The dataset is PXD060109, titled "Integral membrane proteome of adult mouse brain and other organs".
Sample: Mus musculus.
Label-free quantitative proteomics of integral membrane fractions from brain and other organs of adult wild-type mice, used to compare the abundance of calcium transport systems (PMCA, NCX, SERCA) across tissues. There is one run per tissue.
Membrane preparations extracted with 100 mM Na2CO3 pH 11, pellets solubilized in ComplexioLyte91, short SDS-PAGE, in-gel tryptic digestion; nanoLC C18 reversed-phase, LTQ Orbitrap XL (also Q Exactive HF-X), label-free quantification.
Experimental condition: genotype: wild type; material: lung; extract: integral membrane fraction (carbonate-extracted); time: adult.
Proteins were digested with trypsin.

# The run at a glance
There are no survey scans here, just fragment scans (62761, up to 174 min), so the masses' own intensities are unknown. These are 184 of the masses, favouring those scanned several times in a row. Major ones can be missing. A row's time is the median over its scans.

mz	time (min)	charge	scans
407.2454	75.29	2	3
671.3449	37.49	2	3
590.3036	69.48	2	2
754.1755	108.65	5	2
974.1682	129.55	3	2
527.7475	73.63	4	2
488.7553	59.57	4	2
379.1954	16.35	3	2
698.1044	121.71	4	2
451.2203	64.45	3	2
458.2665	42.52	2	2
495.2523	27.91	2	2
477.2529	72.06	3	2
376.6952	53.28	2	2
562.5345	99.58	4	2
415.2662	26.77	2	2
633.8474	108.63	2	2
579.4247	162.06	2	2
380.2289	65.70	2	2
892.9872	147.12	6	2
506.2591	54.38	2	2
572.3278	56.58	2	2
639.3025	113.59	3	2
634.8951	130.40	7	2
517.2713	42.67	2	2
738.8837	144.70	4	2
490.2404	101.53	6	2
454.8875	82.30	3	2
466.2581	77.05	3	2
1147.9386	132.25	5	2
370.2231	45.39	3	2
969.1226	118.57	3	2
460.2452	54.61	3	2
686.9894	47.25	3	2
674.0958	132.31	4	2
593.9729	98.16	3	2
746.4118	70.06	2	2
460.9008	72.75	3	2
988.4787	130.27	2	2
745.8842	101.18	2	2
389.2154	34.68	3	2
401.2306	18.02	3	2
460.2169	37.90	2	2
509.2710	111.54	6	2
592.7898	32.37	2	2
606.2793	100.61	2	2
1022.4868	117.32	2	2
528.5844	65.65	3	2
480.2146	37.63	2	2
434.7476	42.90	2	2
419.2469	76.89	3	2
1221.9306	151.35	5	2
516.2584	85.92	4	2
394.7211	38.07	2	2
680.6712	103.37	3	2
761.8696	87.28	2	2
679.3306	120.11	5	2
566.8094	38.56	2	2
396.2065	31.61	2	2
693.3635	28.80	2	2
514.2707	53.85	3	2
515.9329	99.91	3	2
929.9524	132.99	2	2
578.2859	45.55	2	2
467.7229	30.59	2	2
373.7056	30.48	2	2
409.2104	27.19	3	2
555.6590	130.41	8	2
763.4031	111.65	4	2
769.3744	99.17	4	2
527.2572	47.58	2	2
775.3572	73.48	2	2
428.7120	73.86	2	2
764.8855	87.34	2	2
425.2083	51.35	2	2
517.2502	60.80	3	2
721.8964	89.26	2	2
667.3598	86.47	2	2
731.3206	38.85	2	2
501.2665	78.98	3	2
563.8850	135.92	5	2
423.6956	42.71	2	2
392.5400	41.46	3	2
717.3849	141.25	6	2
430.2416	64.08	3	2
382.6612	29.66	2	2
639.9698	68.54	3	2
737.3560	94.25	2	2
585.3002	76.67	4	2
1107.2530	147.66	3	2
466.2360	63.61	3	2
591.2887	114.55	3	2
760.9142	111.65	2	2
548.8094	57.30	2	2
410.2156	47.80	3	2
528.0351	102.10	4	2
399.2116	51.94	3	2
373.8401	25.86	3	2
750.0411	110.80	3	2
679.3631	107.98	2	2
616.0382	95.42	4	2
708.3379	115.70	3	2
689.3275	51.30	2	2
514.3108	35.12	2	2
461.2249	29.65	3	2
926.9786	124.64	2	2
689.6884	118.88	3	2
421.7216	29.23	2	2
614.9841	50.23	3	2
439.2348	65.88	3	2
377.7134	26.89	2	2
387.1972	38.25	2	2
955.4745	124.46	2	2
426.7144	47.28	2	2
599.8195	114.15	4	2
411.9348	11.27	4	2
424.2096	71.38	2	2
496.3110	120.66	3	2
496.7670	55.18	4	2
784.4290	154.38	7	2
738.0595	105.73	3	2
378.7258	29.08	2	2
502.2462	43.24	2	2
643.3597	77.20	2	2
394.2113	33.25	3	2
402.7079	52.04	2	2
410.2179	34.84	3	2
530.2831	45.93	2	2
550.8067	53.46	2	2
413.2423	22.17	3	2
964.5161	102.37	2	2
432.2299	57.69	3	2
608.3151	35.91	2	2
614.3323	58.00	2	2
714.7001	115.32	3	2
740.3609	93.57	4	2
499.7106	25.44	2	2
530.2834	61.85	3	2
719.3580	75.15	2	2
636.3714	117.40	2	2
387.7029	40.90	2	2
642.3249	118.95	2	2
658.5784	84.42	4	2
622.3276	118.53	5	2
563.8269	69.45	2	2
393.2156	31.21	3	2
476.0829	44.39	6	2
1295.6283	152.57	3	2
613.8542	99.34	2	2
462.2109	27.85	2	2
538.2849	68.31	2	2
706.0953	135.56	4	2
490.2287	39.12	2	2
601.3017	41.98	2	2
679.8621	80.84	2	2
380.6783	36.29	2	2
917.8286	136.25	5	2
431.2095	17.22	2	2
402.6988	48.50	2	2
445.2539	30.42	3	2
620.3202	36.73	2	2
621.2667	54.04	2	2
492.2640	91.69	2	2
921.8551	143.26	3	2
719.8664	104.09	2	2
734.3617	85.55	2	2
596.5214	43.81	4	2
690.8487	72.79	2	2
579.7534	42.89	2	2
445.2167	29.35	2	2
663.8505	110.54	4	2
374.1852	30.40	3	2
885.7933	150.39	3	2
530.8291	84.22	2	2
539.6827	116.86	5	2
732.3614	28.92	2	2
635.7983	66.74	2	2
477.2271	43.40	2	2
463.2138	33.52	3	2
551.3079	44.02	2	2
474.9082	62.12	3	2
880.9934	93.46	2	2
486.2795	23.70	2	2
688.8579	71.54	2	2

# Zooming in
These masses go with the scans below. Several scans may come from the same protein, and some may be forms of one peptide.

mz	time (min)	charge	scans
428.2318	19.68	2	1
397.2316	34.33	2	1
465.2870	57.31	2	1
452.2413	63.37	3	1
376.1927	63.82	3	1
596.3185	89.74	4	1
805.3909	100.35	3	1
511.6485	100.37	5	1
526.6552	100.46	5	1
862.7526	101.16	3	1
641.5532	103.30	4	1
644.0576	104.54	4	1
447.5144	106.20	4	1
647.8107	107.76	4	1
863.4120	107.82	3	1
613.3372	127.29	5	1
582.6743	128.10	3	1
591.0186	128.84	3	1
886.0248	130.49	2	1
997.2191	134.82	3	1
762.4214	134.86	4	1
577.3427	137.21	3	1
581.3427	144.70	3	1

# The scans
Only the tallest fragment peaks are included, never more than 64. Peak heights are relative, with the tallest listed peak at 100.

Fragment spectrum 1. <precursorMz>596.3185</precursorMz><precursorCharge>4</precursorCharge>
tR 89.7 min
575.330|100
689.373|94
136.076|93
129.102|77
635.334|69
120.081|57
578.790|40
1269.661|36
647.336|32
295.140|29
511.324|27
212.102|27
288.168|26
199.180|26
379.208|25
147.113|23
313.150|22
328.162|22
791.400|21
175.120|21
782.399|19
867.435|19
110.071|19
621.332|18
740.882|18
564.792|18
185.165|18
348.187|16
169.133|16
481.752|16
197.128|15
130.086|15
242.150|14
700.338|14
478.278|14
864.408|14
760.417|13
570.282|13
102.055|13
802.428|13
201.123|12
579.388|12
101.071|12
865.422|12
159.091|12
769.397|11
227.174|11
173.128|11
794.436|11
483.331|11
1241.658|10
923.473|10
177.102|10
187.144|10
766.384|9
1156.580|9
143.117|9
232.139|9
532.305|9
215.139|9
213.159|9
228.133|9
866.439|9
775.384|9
Ions assigned: none
Proposed peptide: none found
Seems to contain ions of: YSDKELQYIDAISNK, 3+, precursor 596.30. Ions: 147.11: y1, 348.19: y3, 532.31: y5, 647.34: y6, 760.42: y7, 864.41: b7

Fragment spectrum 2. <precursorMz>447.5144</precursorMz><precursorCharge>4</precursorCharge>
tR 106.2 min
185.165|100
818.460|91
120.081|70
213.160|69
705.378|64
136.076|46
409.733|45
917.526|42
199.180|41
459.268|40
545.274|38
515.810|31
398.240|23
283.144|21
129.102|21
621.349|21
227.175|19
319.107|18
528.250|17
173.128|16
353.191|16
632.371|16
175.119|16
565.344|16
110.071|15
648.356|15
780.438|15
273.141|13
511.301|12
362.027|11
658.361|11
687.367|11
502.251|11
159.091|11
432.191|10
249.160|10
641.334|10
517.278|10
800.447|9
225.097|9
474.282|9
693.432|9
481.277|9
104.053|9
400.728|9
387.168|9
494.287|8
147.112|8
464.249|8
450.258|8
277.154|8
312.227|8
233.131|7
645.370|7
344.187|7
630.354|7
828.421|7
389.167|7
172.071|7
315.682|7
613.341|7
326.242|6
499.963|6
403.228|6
Ions assigned: 104.05: M immonium, 110.07: H immonium, 129.10: y1-H2O, 147.11: y1, 172.07: internal GN, 185.17: internal IV-CO, 199.18: a2, 213.16: internal IV, 227.18: b2, 312.23: internal VIV, 319.11: internal GNM(ox), 326.24: internal IVI, 353.19: y6^2, 389.17: internal GHH(cam), 398.24: b4, 409.73: y7^2, 432.19: internal LGNM(ox), 459.27: y8^2, 481.28: b5-CH4SO, 502.25: internal LGHH(cam), 511.30: y4, 515.81: y9^2, 517.28: a5, 528.25: b5-NH3, 545.27: b5, 565.34: y10^2, 641.33: b6-NH3, 648.36: y5, 658.36: b6, 693.43: b7-CH4SO, 705.38: y6, 818.46: y7, 917.53: y8
Proposed peptide: LLGNM(ox)IVIVLGHH(cam)LGK 0.65
Protein: Hemoglobin subunit beta-1 (Hbb-b1, P02088) (or a close relative), if the peptide is right

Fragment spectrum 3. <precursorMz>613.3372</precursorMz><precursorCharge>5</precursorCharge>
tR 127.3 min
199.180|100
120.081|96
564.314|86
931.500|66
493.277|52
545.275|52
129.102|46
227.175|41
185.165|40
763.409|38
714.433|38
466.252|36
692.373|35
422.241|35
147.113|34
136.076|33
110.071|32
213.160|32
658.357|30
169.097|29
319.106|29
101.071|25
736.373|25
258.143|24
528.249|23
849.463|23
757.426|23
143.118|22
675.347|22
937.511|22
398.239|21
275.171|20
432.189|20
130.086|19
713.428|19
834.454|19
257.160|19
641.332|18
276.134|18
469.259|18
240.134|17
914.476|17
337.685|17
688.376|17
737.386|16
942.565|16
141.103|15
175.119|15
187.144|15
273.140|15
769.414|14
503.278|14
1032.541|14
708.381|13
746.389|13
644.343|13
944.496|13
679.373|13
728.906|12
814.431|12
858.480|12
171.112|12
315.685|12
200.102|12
Ions assigned: 101.07: Q immonium, 110.07: H immonium, 120.08: F immonium, 129.10: y1-H2O, 130.09: y1-NH3, 141.10: internal PA-CO, 143.12: internal LG-CO, 147.11: y1, 169.10: internal PA, 171.11: internal LG, 185.17: internal IV-CO, 199.18: a2, 200.10: internal AQ, 213.16: internal IV, 227.18: b2, 240.13: internal PAA, 257.16: y2-H2O, 258.14: y2-NH3, 275.17: y2, 276.13: internal FQ, 319.11: internal GNM(ox), 398.24: b4, 422.24: y3, 432.19: internal LGNM(ox), 466.25: y9^2, 493.28: y4, 528.25: b5-NH3, 545.28: b5, 564.31: y5, 641.33: b6-NH3, 658.36: b6, 675.35: y6-NH3, 692.37: y6, 746.39: y7-NH3, 757.43: b7, 763.41: y7, 769.41: y21^3, 834.45: y8, 914.48: y9-NH3, 931.50: y9, 1032.54: y10
Proposed peptide: LLGNM(ox)IVIVLGHH(cam)LGKDFTPAAQAAFQK 0.25; alternatively LLGNM(ox)IVIVLGH(cam)HLGKDFTPAAQAAFQK 0.25; alternatively LLGNM(ox)IVIVLGHHLGK(cam)DFTPAAQAAFQK 0.15; alternatively LLGNM(ox)IVIVLGHHLGKD(cam)FTPAAQAAFQK 0.05
Protein: Hemoglobin subunit beta-1 (Hbb-b1, P02088) (or a close relative), if the peptide is right

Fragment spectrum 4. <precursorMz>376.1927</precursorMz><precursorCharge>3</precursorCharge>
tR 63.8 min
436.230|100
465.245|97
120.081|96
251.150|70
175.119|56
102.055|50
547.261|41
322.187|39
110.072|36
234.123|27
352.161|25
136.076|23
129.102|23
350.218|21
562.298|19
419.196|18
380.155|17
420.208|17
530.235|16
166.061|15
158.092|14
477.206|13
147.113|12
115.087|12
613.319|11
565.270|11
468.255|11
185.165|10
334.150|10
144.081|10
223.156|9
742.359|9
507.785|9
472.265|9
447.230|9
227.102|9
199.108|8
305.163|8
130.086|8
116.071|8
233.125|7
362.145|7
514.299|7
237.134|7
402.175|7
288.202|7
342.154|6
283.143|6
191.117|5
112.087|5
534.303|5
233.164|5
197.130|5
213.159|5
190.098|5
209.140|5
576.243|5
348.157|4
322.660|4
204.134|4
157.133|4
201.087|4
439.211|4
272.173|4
Ions assigned: 102.06: E immonium, 110.07: H immonium, 112.09: R-NH3 immonium, 120.08: F immonium, 158.09: y1-NH3, 175.12: y1, 199.11: internal PE-CO, 209.14: internal HV-CO, 223.16: a2, 227.10: internal PE, 233.13: b4^2, 237.13: internal HV, 251.15: b2, 283.14: y4^2, 305.16: y2-NH3, 322.19: y2, 322.66: y5-H2O^2, 350.22: b3, 352.16: internal HVD, 436.23: y3, 447.23: b4-H2O, 465.25: b4, 534.30: a5, 547.26: y4-H2O, 562.30: b5, 565.27: y4
Proposed peptide: LHVDPENFR 0.99
Protein: Hemoglobin subunit beta-1 (Hbb-b1, P02088) (or a close relative)

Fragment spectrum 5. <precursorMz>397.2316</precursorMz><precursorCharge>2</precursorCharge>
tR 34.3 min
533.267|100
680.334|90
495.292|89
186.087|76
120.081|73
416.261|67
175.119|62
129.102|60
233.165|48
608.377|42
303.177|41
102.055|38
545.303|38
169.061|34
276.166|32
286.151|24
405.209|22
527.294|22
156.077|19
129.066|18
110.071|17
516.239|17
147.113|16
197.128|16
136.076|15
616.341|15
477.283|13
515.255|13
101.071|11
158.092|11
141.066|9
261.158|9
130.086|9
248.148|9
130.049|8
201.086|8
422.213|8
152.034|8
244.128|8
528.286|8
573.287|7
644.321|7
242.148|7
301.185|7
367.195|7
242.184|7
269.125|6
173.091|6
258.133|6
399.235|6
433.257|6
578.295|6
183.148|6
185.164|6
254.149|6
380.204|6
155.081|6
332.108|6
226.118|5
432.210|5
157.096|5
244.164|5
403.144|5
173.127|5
Ions assigned: 101.07: Q immonium, 129.10: y1-H2O, 130.09: y1-NH3, 147.11: y1, 158.09: a2, 169.06: b2-NH3, 186.09: b2, 244.16: y2, 248.15: y5^2, 301.19: y3, 495.29: y5, 533.27: b6-NH3, 608.38: y6
Proposed peptide: GQLPPGPK 0.75

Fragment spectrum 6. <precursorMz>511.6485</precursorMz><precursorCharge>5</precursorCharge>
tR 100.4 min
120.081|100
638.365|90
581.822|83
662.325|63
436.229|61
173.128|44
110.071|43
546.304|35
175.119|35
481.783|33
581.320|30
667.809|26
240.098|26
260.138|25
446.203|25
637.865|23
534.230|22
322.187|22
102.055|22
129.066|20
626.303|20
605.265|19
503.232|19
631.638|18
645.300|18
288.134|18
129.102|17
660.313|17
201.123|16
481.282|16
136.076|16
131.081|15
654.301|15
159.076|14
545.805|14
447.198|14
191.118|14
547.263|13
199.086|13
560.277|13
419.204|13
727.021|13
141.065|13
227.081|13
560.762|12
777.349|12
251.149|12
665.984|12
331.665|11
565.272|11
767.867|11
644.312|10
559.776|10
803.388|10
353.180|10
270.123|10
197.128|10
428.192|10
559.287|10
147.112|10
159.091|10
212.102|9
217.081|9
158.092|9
Ions assigned: 102.06: E immonium, 110.07: H immonium, 120.08: F immonium, 131.08: internal AS-CO, 141.07: b2, 158.09: y1-NH3, 159.08: internal AS, 173.13: internal SL-CO, 175.12: y1, 201.12: internal SL, 217.08: internal SE, 251.15: internal LH, 260.14: a3, 270.12: b3-H2O, 288.13: b3, 322.19: y2, 331.67: y5^2, 419.20: y3-NH3, 428.19: b5-H2O, 436.23: y3, 446.20: b5, 547.26: y4-H2O, 559.29: b6, 560.28: b15^3, 565.27: y4, 631.64: b17^3, 644.31: y5-H2O, 645.30: y5-NH3, 662.33: y5, 665.98: y16^3, 777.35: y6
Proposed peptide: GT(-h2o)FASLSELHC(cam)DKLHVDPENFR 0.45; alternatively GTFAS(-h2o)LSELHC(cam)DKLHVDPENFR 0.20; alternatively GTFASLSELHC(cam)D(-h2o)KLHVDPENFR 0.10
Protein: Hemoglobin subunit beta-1 (Hbb-b1, P02088) (or a close relative), if the peptide is right

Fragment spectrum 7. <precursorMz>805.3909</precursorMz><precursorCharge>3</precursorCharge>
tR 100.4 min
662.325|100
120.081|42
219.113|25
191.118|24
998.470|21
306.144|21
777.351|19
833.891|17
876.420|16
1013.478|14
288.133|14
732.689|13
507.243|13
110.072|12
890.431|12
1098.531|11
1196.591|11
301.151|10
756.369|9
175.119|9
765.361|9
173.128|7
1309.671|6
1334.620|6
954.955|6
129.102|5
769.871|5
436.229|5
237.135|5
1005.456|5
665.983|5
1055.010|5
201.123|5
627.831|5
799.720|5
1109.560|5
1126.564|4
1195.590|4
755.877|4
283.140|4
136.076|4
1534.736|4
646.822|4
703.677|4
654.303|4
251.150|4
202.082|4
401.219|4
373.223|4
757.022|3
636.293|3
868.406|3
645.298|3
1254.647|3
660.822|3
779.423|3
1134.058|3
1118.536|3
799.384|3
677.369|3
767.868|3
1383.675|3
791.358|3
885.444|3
Against scan 4, the neutral mass is about 1287.59 Da heavier. Recurring here: that scan's y1, y3 and y4^2.
Ions assigned: 110.07: H immonium, 120.08: F immonium, 173.13: internal SL-CO, 175.12: y1, 191.12: a2, 201.12: internal SL, 219.11: b2, 237.14: internal HV, 251.15: internal LH, 283.14: y4^2, 288.13: b3-H2O, 306.14: b3, 401.22: b4-H2O, 436.23: y3, 507.24: y8^2, 627.83: y10^2, 636.29: b11-NH3^2, 645.30: y5-NH3, 662.33: y5, 703.68: y17^3, 732.69: y18^3, 756.37: y19^3, 765.36: y12^2, 769.87: b13^2, 777.35: y6, 799.38: precursor-H2O^3, 799.72: precursor-NH3^3, 833.89: y13^2, 868.41: b15-NH3^2, 876.42: y7, 885.44: b8, 890.43: y14^2, 954.96: y15^2, 998.47: y16^2, 1013.48: y8, 1055.01: y17^2, 1098.53: y18^2, 1126.56: y9, 1254.65: y10, 1383.68: b12-H2O
Proposed peptide: FASLSELHC(cam)DKLHVDPENFR 0.99
Protein: Hemoglobin subunit beta-1 (Hbb-b1, P02088) (or a close relative)

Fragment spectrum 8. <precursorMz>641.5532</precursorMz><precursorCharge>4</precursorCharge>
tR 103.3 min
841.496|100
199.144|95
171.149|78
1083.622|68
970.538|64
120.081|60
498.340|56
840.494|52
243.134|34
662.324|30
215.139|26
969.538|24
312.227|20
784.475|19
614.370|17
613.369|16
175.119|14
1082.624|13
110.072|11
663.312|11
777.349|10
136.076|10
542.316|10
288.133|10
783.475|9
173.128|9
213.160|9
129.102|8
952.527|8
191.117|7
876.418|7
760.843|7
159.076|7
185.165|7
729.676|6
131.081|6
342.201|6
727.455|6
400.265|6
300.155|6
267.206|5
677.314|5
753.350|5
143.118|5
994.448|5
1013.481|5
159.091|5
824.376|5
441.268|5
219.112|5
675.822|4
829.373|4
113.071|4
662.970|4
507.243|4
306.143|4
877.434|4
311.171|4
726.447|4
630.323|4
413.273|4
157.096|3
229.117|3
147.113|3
Compared with scan 7, this peptide measures about 149.03 Da heavier. Recurring here: that scan's y1, y5, y6, y7, y8 and y8^2. Moved by the same mass, divided by the ion's charge: that scan's y17^3 to 753.35 (y19^3 here).
Ions assigned: 110.07: H immonium, 120.08: F immonium, 131.08: a2, 159.08: b2, 175.12: y1, 288.13: b3-H2O, 306.14: b3, 507.24: y8^2, 662.32: y5, 662.97: y16^3, 729.68: y18^3, 753.35: y19^3, 760.84: y12^2, 777.35: y6, 829.37: y13^2, 876.42: y7, 1013.48: y8
Proposed peptide: GTFASLSELHC(triox)DKLHVDPENFR 0.70
Protein: Hemoglobin subunit beta-1 (Hbb-b1, P02088) (or a close relative), if the peptide is right

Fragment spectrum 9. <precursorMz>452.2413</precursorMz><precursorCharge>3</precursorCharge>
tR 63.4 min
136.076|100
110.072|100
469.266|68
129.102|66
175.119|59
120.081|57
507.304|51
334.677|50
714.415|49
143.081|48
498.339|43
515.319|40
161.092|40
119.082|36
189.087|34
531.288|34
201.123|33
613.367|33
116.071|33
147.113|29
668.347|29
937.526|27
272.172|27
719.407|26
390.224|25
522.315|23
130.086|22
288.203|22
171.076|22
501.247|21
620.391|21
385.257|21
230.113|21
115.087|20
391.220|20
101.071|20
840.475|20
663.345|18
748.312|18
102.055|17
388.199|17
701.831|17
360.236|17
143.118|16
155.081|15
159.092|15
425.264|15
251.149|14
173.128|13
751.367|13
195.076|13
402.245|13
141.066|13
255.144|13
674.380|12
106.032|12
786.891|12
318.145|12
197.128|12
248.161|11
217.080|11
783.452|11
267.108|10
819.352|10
Ions assigned: 101.07: Q immonium, 120.08: F immonium, 136.08: Y immonium, 175.12: y1, 230.11: b2, 318.15: internal PGY, 360.24: y3, 469.27: y8^2, 507.30: y4, 620.39: y5, 783.45: y6, 840.48: y7, 937.53: y8
Proposed peptide: TQSTPGYIFGKR 0.99
Protein: Arachidonate 5-lipoxygenase-activating protein (Alox5ap, P30355)

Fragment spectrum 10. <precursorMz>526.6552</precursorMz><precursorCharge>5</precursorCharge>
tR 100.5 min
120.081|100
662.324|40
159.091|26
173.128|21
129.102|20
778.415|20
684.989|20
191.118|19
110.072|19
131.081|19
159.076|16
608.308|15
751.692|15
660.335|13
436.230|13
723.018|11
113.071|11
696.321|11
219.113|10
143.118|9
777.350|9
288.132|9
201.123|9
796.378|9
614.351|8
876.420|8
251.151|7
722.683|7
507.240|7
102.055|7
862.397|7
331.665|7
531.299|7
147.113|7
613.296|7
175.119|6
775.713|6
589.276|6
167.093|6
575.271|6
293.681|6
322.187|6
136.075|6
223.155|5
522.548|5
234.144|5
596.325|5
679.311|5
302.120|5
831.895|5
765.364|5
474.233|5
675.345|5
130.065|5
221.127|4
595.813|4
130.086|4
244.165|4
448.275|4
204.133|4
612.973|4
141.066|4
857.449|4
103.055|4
Relative to scan 7, this peptide measures about 215.09 Da heavier. The peaks in common include scan 7's y1, y3, y5, y6, y7, y8^2 and y12^2.
Ions assigned: 102.06: E immonium, 110.07: H immonium, 120.08: F immonium, 131.08: a2, 141.07: b2-H2O, 159.08: b2, 173.13: internal SL-CO, 175.12: y1, 191.12: internal FA-CO, 201.12: internal SL, 219.11: internal FA, 223.16: internal LH-CO, 251.15: internal LH, 288.13: b3-H2O, 322.19: y2, 331.67: y5^2, 436.23: y3, 507.24: y8^2, 575.27: y13^3, 612.97: y14^3, 662.32: y5, 684.99: y16^3, 722.68: y17^3, 723.02: y17^3+i, 751.69: y18^3, 765.36: y12^2, 777.35: y6, 862.40: y13^2, 876.42: y7
Proposed peptide: GTFASLSELH(cam)C(cam)DKLHVDPENFR 0.80; alternatively GTFASLSELHC(cam)DK(cam)LHVDPENFR 0.05
Protein: Hemoglobin subunit beta-1 (Hbb-b1, P02088) (or a close relative)

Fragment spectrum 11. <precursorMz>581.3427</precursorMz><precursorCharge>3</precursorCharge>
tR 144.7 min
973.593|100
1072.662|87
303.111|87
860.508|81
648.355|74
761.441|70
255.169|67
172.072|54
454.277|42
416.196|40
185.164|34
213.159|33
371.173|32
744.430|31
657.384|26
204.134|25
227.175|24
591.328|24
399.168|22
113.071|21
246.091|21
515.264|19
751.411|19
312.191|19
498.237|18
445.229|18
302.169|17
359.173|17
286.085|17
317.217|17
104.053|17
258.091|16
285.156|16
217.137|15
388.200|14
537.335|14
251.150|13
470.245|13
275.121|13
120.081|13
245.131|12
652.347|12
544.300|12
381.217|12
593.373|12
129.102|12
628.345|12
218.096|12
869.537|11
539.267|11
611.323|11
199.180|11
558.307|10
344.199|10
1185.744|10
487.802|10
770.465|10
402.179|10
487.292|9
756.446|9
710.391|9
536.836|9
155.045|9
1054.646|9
Ions assigned: none
Proposed peptide: unidentified

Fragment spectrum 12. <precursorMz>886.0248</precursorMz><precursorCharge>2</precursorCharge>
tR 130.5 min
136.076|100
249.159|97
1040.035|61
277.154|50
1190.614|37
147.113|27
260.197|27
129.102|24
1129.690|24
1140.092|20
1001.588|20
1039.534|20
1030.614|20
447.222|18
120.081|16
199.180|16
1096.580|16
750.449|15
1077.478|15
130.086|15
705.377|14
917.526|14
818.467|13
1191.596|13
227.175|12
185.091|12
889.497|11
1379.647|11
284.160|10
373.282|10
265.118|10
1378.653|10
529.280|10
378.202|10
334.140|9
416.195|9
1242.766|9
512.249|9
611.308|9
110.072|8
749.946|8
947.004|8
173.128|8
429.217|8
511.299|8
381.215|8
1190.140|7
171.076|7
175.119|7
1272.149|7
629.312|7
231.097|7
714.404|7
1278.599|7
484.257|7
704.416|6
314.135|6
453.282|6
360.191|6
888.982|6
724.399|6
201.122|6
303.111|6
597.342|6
Ions assigned: 110.07: H immonium, 129.10: y1-H2O, 130.09: y1-NH3, 147.11: y1, 199.18: a2, 227.18: b2, 303.11: internal GNM, 381.22: b4-NH3, 416.20: internal LGNM, 511.30: y4, 512.25: b5-NH3, 529.28: b5, 705.38: y6, 724.40: b7-NH3, 818.47: y7, 917.53: y8, 1030.61: y9, 1129.69: y10, 1242.77: y11
Proposed peptide: LLGNMIVIVLGHH(cam)LGK 0.70
Protein: Hemoglobin subunit beta-1 (Hbb-b1, P02088) (or a close relative), if the peptide is right

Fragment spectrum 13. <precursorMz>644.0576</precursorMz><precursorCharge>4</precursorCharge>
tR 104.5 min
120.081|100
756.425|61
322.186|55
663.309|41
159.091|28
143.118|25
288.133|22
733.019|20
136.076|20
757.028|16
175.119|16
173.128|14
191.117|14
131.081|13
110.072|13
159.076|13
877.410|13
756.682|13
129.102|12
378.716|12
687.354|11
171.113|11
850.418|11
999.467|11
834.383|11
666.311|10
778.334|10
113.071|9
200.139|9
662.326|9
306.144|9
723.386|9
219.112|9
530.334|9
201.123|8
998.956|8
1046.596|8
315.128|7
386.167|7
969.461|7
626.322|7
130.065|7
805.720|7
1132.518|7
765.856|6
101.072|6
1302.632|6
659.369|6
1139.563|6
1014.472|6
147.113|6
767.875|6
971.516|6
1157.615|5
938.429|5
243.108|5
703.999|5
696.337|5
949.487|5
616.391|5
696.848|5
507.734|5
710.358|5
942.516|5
Ions assigned: 110.07: H immonium, 120.08: F immonium, 131.08: a2, 159.08: b2, 173.13: internal SL-CO, 175.12: y1, 201.12: internal SL, 219.11: y3^2, 288.13: b3-H2O, 306.14: b3, 322.19: y2, 507.73: y8^2, 663.31: y5, 666.31: y16^3, 704.00: y17^3, 733.02: y18^3, 756.68: y19^3, 765.86: y12^2, 778.33: y6, 805.72: y20^3, 834.38: y13^2, 877.41: y7, 998.96: y16^2, 999.47: y16^2+i, 1014.47: y8
Proposed peptide: GTFASLSELHC(cam)DKLHVDPEN(deam)FR 0.99
Protein: Hemoglobin subunit beta-1 (Hbb-b1, P02088) (or a close relative)

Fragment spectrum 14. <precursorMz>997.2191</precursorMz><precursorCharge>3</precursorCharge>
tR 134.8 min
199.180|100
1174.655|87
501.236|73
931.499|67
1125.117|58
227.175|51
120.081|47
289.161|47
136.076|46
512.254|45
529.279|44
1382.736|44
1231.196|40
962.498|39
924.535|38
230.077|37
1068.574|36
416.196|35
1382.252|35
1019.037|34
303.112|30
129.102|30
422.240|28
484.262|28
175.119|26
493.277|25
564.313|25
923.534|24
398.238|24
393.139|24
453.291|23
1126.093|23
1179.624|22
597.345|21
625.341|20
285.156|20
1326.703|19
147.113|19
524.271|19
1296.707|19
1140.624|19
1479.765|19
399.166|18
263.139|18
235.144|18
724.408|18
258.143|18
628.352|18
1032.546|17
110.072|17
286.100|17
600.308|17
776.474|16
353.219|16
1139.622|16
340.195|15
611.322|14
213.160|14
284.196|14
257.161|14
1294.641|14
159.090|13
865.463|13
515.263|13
Ions assigned: 110.07: H immonium, 120.08: F immonium, 129.10: y1-H2O, 147.11: y1, 199.18: a2, 213.16: internal IV, 227.18: b2, 257.16: y2-H2O, 258.14: y2-NH3, 284.20: b3, 285.16: internal LGN, 303.11: internal GNM, 398.24: b4, 416.20: internal LGNM, 422.24: y3, 493.28: y4, 512.25: b5-NH3, 529.28: b5, 564.31: y5, 625.34: b6-NH3, 724.41: b7-NH3, 865.46: y16^2, 931.50: y9, 962.50: y18^2, 1019.04: y19^2, 1032.55: y10, 1068.57: y20^2, 1125.12: y21^2, 1140.62: b22-H2O^2, 1174.66: y22^2, 1179.62: y11, 1231.20: y23^2, 1294.64: y12, 1296.71: y24^2, 1382.25: y26^2, 1479.77: y14
Proposed peptide: LLGNMIVIVLGHHLGKDFTPAAQAAFQK 0.99
Protein: Hemoglobin subunit beta-1 (Hbb-b1, P02088) (or a close relative)

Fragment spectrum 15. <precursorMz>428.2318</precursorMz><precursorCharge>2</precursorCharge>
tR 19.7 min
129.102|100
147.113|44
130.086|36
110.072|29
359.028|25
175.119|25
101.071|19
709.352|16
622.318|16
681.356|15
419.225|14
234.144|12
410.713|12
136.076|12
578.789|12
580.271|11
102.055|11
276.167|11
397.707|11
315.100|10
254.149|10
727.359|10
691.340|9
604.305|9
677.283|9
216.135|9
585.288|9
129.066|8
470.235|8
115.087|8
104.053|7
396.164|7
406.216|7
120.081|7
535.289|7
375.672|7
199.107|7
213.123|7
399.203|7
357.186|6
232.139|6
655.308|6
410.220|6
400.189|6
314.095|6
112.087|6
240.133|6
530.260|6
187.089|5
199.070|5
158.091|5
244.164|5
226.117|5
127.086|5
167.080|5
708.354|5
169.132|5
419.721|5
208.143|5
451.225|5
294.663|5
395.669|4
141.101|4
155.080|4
Ions assigned: 129.10: a1, 130.09: y1-NH3, 147.11: y1, 216.14: y2-H2O, 234.14: y2, 254.15: b2, 419.23: precursor-H2O^2, 419.72: precursor-NH3^2, 535.29: b5, 585.29: y6-NH3, 604.31: b6-H2O, 622.32: b6, 681.36: y7-H2O, 691.34: b7-H2O, 709.35: b7
Proposed peptide: (fo)-KPPPSSSK 0.80; alternatively KPPPS(fo)SSK 0.05
Protein: Fas-binding factor 1 (Fbf1, A2A870)

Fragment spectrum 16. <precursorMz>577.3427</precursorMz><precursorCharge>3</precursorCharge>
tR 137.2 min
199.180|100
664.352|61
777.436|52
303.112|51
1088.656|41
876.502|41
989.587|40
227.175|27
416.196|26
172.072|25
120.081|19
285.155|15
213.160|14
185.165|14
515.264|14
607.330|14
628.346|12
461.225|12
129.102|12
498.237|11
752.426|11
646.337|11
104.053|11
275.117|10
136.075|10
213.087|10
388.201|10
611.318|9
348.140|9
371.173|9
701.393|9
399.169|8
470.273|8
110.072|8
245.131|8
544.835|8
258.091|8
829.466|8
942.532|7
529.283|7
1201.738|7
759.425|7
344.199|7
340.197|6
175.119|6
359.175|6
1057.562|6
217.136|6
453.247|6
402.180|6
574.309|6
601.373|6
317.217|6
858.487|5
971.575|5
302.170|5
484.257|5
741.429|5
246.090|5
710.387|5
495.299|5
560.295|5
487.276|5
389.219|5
Against scan 14, the neutral mass is about 1259.63 Da lighter. Shared peaks include scan 14's b2 and b5. Moved by the same mass, divided by the ion's charge: scan 14's y19^2 to 389.22 (y7^2 here), y21^2 to 495.30 (y9^2 here), y22^2 to 544.84 (y10^2 here), y23^2 to 601.37 (y11^2 here), y26^2 to 752.43 (y14^2 here).
Ions assigned: 104.05: M immonium, 110.07: H immonium, 129.10: y1-H2O, 172.07: internal GN, 185.17: internal IV-CO, 199.18: a2, 213.16: internal IV, 217.14: internal MI-CO, 227.18: b2, 245.13: internal MI, 246.09: internal NM, 285.16: internal LGN, 303.11: internal GNM, 317.22: y3, 344.20: internal MIV, 348.14: internal GHH(ox), 359.18: internal NMI, 389.22: y7^2, 416.20: internal LGNM, 453.25: y4-NH3, 461.23: internal LGHH(ox), 470.27: y4, 495.30: y9^2, 529.28: b5, 544.84: y10^2, 601.37: y11^2, 607.33: y5, 664.35: y6, 741.43: b7, 752.43: y14^2, 777.44: y7, 876.50: y8, 989.59: y9, 1088.66: y10, 1201.74: y11
Proposed peptide: LLGNMIVIVLGHH(ox)LGK 0.85
Protein: Hemoglobin subunit beta-1 (Hbb-b1, P02088) (or a close relative)

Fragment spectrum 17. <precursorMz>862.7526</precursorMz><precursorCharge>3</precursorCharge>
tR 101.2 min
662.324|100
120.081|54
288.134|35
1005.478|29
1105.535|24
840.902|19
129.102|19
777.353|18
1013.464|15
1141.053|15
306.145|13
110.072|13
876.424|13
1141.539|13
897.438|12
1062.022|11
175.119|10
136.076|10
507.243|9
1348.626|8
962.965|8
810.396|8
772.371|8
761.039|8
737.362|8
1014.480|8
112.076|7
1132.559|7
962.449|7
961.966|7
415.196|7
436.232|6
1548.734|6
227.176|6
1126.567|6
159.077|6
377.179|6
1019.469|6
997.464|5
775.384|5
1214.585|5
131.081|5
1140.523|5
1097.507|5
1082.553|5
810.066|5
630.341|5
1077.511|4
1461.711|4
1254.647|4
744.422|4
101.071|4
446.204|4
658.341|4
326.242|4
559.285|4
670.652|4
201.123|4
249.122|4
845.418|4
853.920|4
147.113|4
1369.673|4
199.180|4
Relative to scan 13, this peptide measures about 13.03 Da heavier. The peaks in common include scan 13's b2, b3 and y1. Shifted by that mass, divided by the ion's charge: scan 13's y12^2 to 772.37, y13^2 to 840.90, y16^2 to 1005.48, y19^3 to 761.04, y20^3 to 810.07.
Ions assigned: 110.07: H immonium, 120.08: F immonium, 131.08: a2, 159.08: b2, 175.12: y1, 201.12: internal SL, 249.12: internal TF, 288.13: b3-H2O, 306.15: b3, 377.18: b4, 436.23: y3, 446.20: b5-H2O, 507.24: y8^2, 559.29: b6-H2O, 662.32: y5, 761.04: y19^3, 772.37: y12^2, 777.35: y6, 810.07: y20^3, 810.40: y20^3+i, 840.90: y13^2, 876.42: y7, 897.44: y14^2, 961.97: y15^2, 962.97: b17^2, 1005.48: y16^2, 1062.02: y17^2, 1105.54: y18^2, 1126.57: y9, 1141.05: y19^2, 1214.59: y20^2, 1254.65: y10, 1369.67: y11
Proposed peptide: GTFASLSELHC(pam)DKLHVDPENFR 0.90
Protein: Hemoglobin subunit beta-1 (Hbb-b1, P02088) (or a close relative)

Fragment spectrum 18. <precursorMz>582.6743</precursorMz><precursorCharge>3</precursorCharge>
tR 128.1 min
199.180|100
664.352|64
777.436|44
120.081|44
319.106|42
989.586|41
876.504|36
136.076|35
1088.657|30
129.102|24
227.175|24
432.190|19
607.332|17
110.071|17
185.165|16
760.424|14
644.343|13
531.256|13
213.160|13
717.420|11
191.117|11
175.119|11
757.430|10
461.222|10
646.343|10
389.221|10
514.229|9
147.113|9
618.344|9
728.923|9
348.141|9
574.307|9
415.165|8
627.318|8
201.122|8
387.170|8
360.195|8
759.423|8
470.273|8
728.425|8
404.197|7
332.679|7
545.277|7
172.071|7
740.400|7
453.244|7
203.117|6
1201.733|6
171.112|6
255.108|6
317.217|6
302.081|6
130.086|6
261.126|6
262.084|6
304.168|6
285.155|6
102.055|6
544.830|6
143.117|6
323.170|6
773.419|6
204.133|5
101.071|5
Against scan 16, this peptide measures about 15.99 Da heavier. Shared peaks include that scan's y6, y7, y7^2, y8, y9, y10, y10^2 and y11. Shifted by that mass, divided by the ion's charge: that scan's b5 to 545.28, b7 to 757.43, y14^2 to 760.42.
Ions assigned: 110.07: H immonium, 129.10: y1-H2O, 130.09: y1-NH3, 143.12: internal LG-CO, 147.11: y1, 171.11: internal LG, 172.07: internal GN, 185.17: internal IV-CO, 199.18: a2, 204.13: y2, 213.16: internal IV, 227.18: b2, 261.13: internal M(ox)I, 262.08: internal NM(ox), 285.16: internal LGN, 304.17: y5^2, 317.22: y3, 319.11: internal GNM(ox), 332.68: y6^2, 348.14: internal GHH(ox), 360.20: internal M(ox)IV, 389.22: y7^2, 432.19: internal LGNM(ox), 453.24: y4-NH3, 461.22: internal LGHH(ox), 470.27: y4, 544.83: y10^2, 545.28: b5, 607.33: y5, 664.35: y6, 728.43: y14-CH4SO^2, 728.92: y14-CH4SO^2+i, 740.40: b7-NH3, 757.43: b7, 760.42: y14^2, 777.44: y7, 876.50: y8, 989.59: y9, 1088.66: y10, 1201.73: y11
Proposed peptide: LLGNM(ox)IVIVLGHH(ox)LGK 0.85
Protein: Hemoglobin subunit beta-1 (Hbb-b1, P02088) (or a close relative)

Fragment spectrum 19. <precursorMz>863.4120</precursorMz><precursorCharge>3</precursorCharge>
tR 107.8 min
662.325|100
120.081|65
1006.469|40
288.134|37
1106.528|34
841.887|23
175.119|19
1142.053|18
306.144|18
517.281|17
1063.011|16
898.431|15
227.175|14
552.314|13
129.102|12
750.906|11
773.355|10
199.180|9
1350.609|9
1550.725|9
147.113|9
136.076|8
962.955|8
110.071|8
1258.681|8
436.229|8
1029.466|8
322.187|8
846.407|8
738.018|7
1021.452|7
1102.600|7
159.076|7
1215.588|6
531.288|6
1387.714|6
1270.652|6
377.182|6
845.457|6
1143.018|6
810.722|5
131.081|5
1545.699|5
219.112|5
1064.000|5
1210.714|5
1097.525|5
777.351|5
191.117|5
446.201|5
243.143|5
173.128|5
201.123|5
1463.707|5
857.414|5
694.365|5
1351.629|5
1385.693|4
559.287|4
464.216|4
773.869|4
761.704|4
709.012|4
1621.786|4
Relative to scan 17, this peptide measures about 1.98 Da heavier. Shared peaks include scan 17's b2, b3, b4, y1, y3, y5 and y6. Shifted by that mass, divided by the ion's charge: scan 17's y12^2 to 773.36, y13^2 to 841.89, y14^2 to 898.43, y15^2 to 962.96, y16^2 to 1006.47.
Ions assigned: 110.07: H immonium, 120.08: F immonium, 131.08: a2, 159.08: b2, 173.13: internal SL-CO, 175.12: y1, 191.12: internal FA-CO, 201.12: internal SL, 219.11: internal FA, 288.13: b3-H2O, 306.14: b3, 322.19: y2, 377.18: b4, 436.23: y3, 446.20: b5-H2O, 464.22: b5, 559.29: b6-H2O, 662.33: y5, 761.70: y19^3, 773.36: y12^2, 777.35: y6, 810.72: y20^3, 841.89: y13^2, 857.41: precursor-H2O^3, 898.43: y14^2, 962.96: y15^2, 1006.47: y16^2, 1029.47: y8, 1063.01: y17^2, 1097.53: y18-H2O^2, 1106.53: y18^2, 1142.05: y19^2, 1215.59: y20^2, 1270.65: y10, 1385.69: y11, 1545.70: y12
Proposed peptide: GTFASLSELHC(cam)DKLH(ox)VDPENFR 0.75
Protein: Hemoglobin subunit beta-1 (Hbb-b1, P02088) (or a close relative), if the peptide is right

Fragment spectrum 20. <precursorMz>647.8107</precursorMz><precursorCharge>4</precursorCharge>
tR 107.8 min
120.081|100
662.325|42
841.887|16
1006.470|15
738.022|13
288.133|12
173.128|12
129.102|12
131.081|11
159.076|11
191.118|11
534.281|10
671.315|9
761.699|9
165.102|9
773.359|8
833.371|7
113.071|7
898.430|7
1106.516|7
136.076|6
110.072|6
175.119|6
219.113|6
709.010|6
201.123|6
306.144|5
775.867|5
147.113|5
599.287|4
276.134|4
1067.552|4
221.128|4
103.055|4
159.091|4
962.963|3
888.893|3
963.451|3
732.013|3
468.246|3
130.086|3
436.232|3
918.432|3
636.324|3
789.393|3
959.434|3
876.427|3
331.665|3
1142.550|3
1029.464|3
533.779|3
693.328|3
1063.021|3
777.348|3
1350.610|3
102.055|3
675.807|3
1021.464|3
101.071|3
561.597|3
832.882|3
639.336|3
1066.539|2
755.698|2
Compared with scan 17, the neutral mass is about 1.98 Da heavier. Shared peaks include that scan's b2, b3, y1, y3, y5, y6 and y7. Shifted by that mass, divided by the ion's charge: that scan's y12^2 to 773.36, y13^2 to 841.89, y14^2 to 898.43, y15^2 to 962.96, y16^2 to 1006.47.
Ions assigned: 102.06: E immonium, 110.07: H immonium, 120.08: F immonium, 131.08: a2, 159.08: b2, 173.13: internal SL-CO, 175.12: y1, 191.12: internal FA-CO, 201.12: internal SL, 219.11: internal FA, 288.13: b3-H2O, 306.14: b3, 331.67: y5^2, 436.23: y3, 561.60: y13^3, 599.29: y14^3, 662.33: y5, 671.32: y16^3, 709.01: y17^3, 738.02: y18^3, 761.70: y19^3, 773.36: y12^2, 777.35: y6, 832.88: y13-H2O^2, 833.37: y13-NH3^2, 841.89: y13^2, 876.43: y7, 898.43: y14^2, 962.96: y15^2, 1006.47: y16^2, 1029.46: y8, 1063.02: y17^2, 1106.52: y18^2, 1142.55: y9
Proposed peptide: GTFASLSELHC(cam)DKLH(ox)VDPENFR 0.90
Protein: Hemoglobin subunit beta-1 (Hbb-b1, P02088) (or a close relative)

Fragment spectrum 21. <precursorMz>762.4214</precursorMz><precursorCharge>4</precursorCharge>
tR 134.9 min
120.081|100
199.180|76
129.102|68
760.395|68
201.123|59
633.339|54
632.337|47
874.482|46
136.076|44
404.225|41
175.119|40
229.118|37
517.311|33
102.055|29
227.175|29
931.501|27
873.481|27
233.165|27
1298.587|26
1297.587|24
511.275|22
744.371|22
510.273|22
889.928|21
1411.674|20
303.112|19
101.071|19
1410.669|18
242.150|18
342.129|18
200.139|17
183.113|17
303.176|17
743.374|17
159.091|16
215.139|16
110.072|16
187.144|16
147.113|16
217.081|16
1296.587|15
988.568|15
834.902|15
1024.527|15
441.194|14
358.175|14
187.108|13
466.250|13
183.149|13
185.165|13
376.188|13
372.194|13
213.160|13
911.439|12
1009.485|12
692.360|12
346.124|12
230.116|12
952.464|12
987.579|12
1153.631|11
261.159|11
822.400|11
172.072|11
Ions assigned: 101.07: Q immonium, 110.07: H immonium, 120.08: F immonium, 129.10: y1-H2O, 147.11: y1, 199.18: a2, 227.18: b2, 303.11: internal GNM, 466.25: y9^2, 511.28: b5-H2O, 692.36: y6, 931.50: y9, 1153.63: y21^2
Proposed peptide: LLGNMIVIVLGH(cam)HLGKDFTPAAQAAFQK 0.10; alternatively LLGNMIVIVLGHH(cam)LGKDFTPAAQAAFQK 0.10; alternatively LLGNMIVIVLGHHLGK(cam)DFTPAAQAAFQK 0.10
Protein: Hemoglobin subunit beta-1 (Hbb-b1, P02088) (or a close relative), if the peptide is right

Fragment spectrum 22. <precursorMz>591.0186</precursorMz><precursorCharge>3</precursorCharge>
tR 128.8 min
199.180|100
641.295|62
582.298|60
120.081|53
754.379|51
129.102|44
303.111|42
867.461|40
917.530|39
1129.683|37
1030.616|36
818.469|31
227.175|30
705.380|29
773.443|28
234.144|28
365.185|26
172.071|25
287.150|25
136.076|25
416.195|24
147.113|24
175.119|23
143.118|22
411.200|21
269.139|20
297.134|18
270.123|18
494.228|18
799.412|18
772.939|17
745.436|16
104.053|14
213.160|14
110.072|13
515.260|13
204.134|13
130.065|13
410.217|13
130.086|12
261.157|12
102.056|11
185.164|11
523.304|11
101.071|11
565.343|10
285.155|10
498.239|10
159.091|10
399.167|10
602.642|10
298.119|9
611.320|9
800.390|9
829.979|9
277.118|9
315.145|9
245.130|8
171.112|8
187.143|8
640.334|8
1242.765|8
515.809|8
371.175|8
Ions assigned: 104.05: M immonium, 110.07: H immonium, 129.10: y1-H2O, 130.09: y1-NH3, 147.11: y1, 199.18: a2, 204.13: y2, 227.18: b2, 285.16: internal LGN, 303.11: internal GNM, 416.20: internal LGNM, 515.81: y9^2, 565.34: y10^2, 705.38: y6, 772.94: y14^2, 773.44: y14^2+i, 818.47: y7, 917.53: y8, 1030.62: y9, 1129.68: y10, 1242.77: y11
Proposed peptide: LLGNMIVIVLGH(cam)HLGK 0.35; alternatively LLGNMIVIVLGHH(cam)LGK 0.35
Protein: Hemoglobin subunit beta-1 (Hbb-b1, P02088) (or a close relative), if the peptide is right

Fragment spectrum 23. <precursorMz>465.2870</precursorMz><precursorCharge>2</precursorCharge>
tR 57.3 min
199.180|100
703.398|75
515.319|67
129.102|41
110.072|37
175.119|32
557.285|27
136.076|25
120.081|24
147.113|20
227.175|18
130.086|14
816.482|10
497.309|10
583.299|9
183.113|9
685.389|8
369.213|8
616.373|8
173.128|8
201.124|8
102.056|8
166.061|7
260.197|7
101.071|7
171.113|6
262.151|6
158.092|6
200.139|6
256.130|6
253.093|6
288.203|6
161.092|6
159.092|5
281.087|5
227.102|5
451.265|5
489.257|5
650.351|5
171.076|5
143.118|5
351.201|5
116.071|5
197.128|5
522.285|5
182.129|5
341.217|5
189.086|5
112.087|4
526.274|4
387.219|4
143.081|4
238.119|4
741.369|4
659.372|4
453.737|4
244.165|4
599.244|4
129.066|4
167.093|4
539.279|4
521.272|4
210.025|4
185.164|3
Ions assigned: 129.10: y1-H2O, 130.09: y1-NH3, 147.11: y1, 161.09: internal ST-CO, 171.08: internal ST-H2O, 189.09: internal ST, 199.18: a2, 201.12: y4-NH3^2, 227.18: b2, 238.12: internal TPG-H2O, 256.13: internal TPG, 260.20: y2, 369.21: internal PGTL, 497.31: y5-H2O, 515.32: y5, 685.39: y7-H2O, 703.40: y7, 816.48: y8
Proposed peptide: LISTPGTLK 0.99
Protein: Sodium-dependent serotonin transporter (Slc6a4, Q60857)

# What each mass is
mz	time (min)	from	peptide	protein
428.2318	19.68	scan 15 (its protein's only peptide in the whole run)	(fo)-KPPPSSSK (site uncertain)	Fbf1 (rests on one peptide)
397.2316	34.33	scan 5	GQLPPGPK (uncertain)	-
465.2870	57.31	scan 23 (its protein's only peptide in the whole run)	LISTPGTLK	Slc6a4 (rests on one peptide)
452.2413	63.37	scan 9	TQSTPGYIFGKR	Alox5ap
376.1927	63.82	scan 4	LHVDPENFR	Hbb-b1 (or a close relative)
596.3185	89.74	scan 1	unknown	-
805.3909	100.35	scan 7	FASLSELHC(cam)DKLHVDPENFR	Hbb-b1 (or a close relative)
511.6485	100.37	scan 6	GT(-h2o)FASLSELHC(cam)DKLHVDPENFR (only a guess)	Hbb-b1 (or a close relative), if the peptide is right
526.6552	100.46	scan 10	GTFASLSELH(cam)C(cam)DKLHVDPENFR (site uncertain)	Hbb-b1 (or a close relative)
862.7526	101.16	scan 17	GTFASLSELHC(pam)DKLHVDPENFR	Hbb-b1 (or a close relative)
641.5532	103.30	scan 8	GTFASLSELHC(triox)DKLHVDPENFR (uncertain)	Hbb-b1 (or a close relative), if the peptide is right
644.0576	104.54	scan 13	GTFASLSELHC(cam)DKLHVDPEN(deam)FR	Hbb-b1 (or a close relative)
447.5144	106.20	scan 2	LLGNM(ox)IVIVLGHH(cam)LGK (uncertain)	Hbb-b1 (or a close relative), if the peptide is right
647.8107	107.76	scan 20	GTFASLSELHC(cam)DKLH(ox)VDPENFR	Hbb-b1 (or a close relative)
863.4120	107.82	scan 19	GTFASLSELHC(cam)DKLH(ox)VDPENFR (uncertain)	Hbb-b1 (or a close relative), if the peptide is right
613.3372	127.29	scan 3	LLGNM(ox)IVIVLGHH(cam)LGKDFTPAAQAAFQK (only a guess)	Hbb-b1 (or a close relative), if the peptide is right
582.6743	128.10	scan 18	LLGNM(ox)IVIVLGHH(ox)LGK	Hbb-b1 (or a close relative)
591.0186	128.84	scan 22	LLGNMIVIVLGH(cam)HLGK (only a guess)	Hbb-b1 (or a close relative), if the peptide is right
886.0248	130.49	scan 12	LLGNMIVIVLGHH(cam)LGK (uncertain)	Hbb-b1 (or a close relative), if the peptide is right
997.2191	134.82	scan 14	LLGNMIVIVLGHHLGKDFTPAAQAAFQK	Hbb-b1 (or a close relative)
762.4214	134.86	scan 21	LLGNMIVIVLGH(cam)HLGKDFTPAAQAAFQK (only a guess)	Hbb-b1 (or a close relative), if the peptide is right
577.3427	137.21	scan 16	LLGNMIVIVLGHH(ox)LGK	Hbb-b1 (or a close relative)
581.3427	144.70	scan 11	unknown	-

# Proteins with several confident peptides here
- Scans 4, 7, 10, 13, 14, 16, 17, 18 and 20: 5 peptides of Hemoglobin subunit beta-1 (Hbb-b1, P02088). These scans cover residues 84-133 of its 147 residues. 3 of the peptides could also come from a close relative. Scans 2, 3, 6, 8, 12, 19, 21 and 22 may belong here too.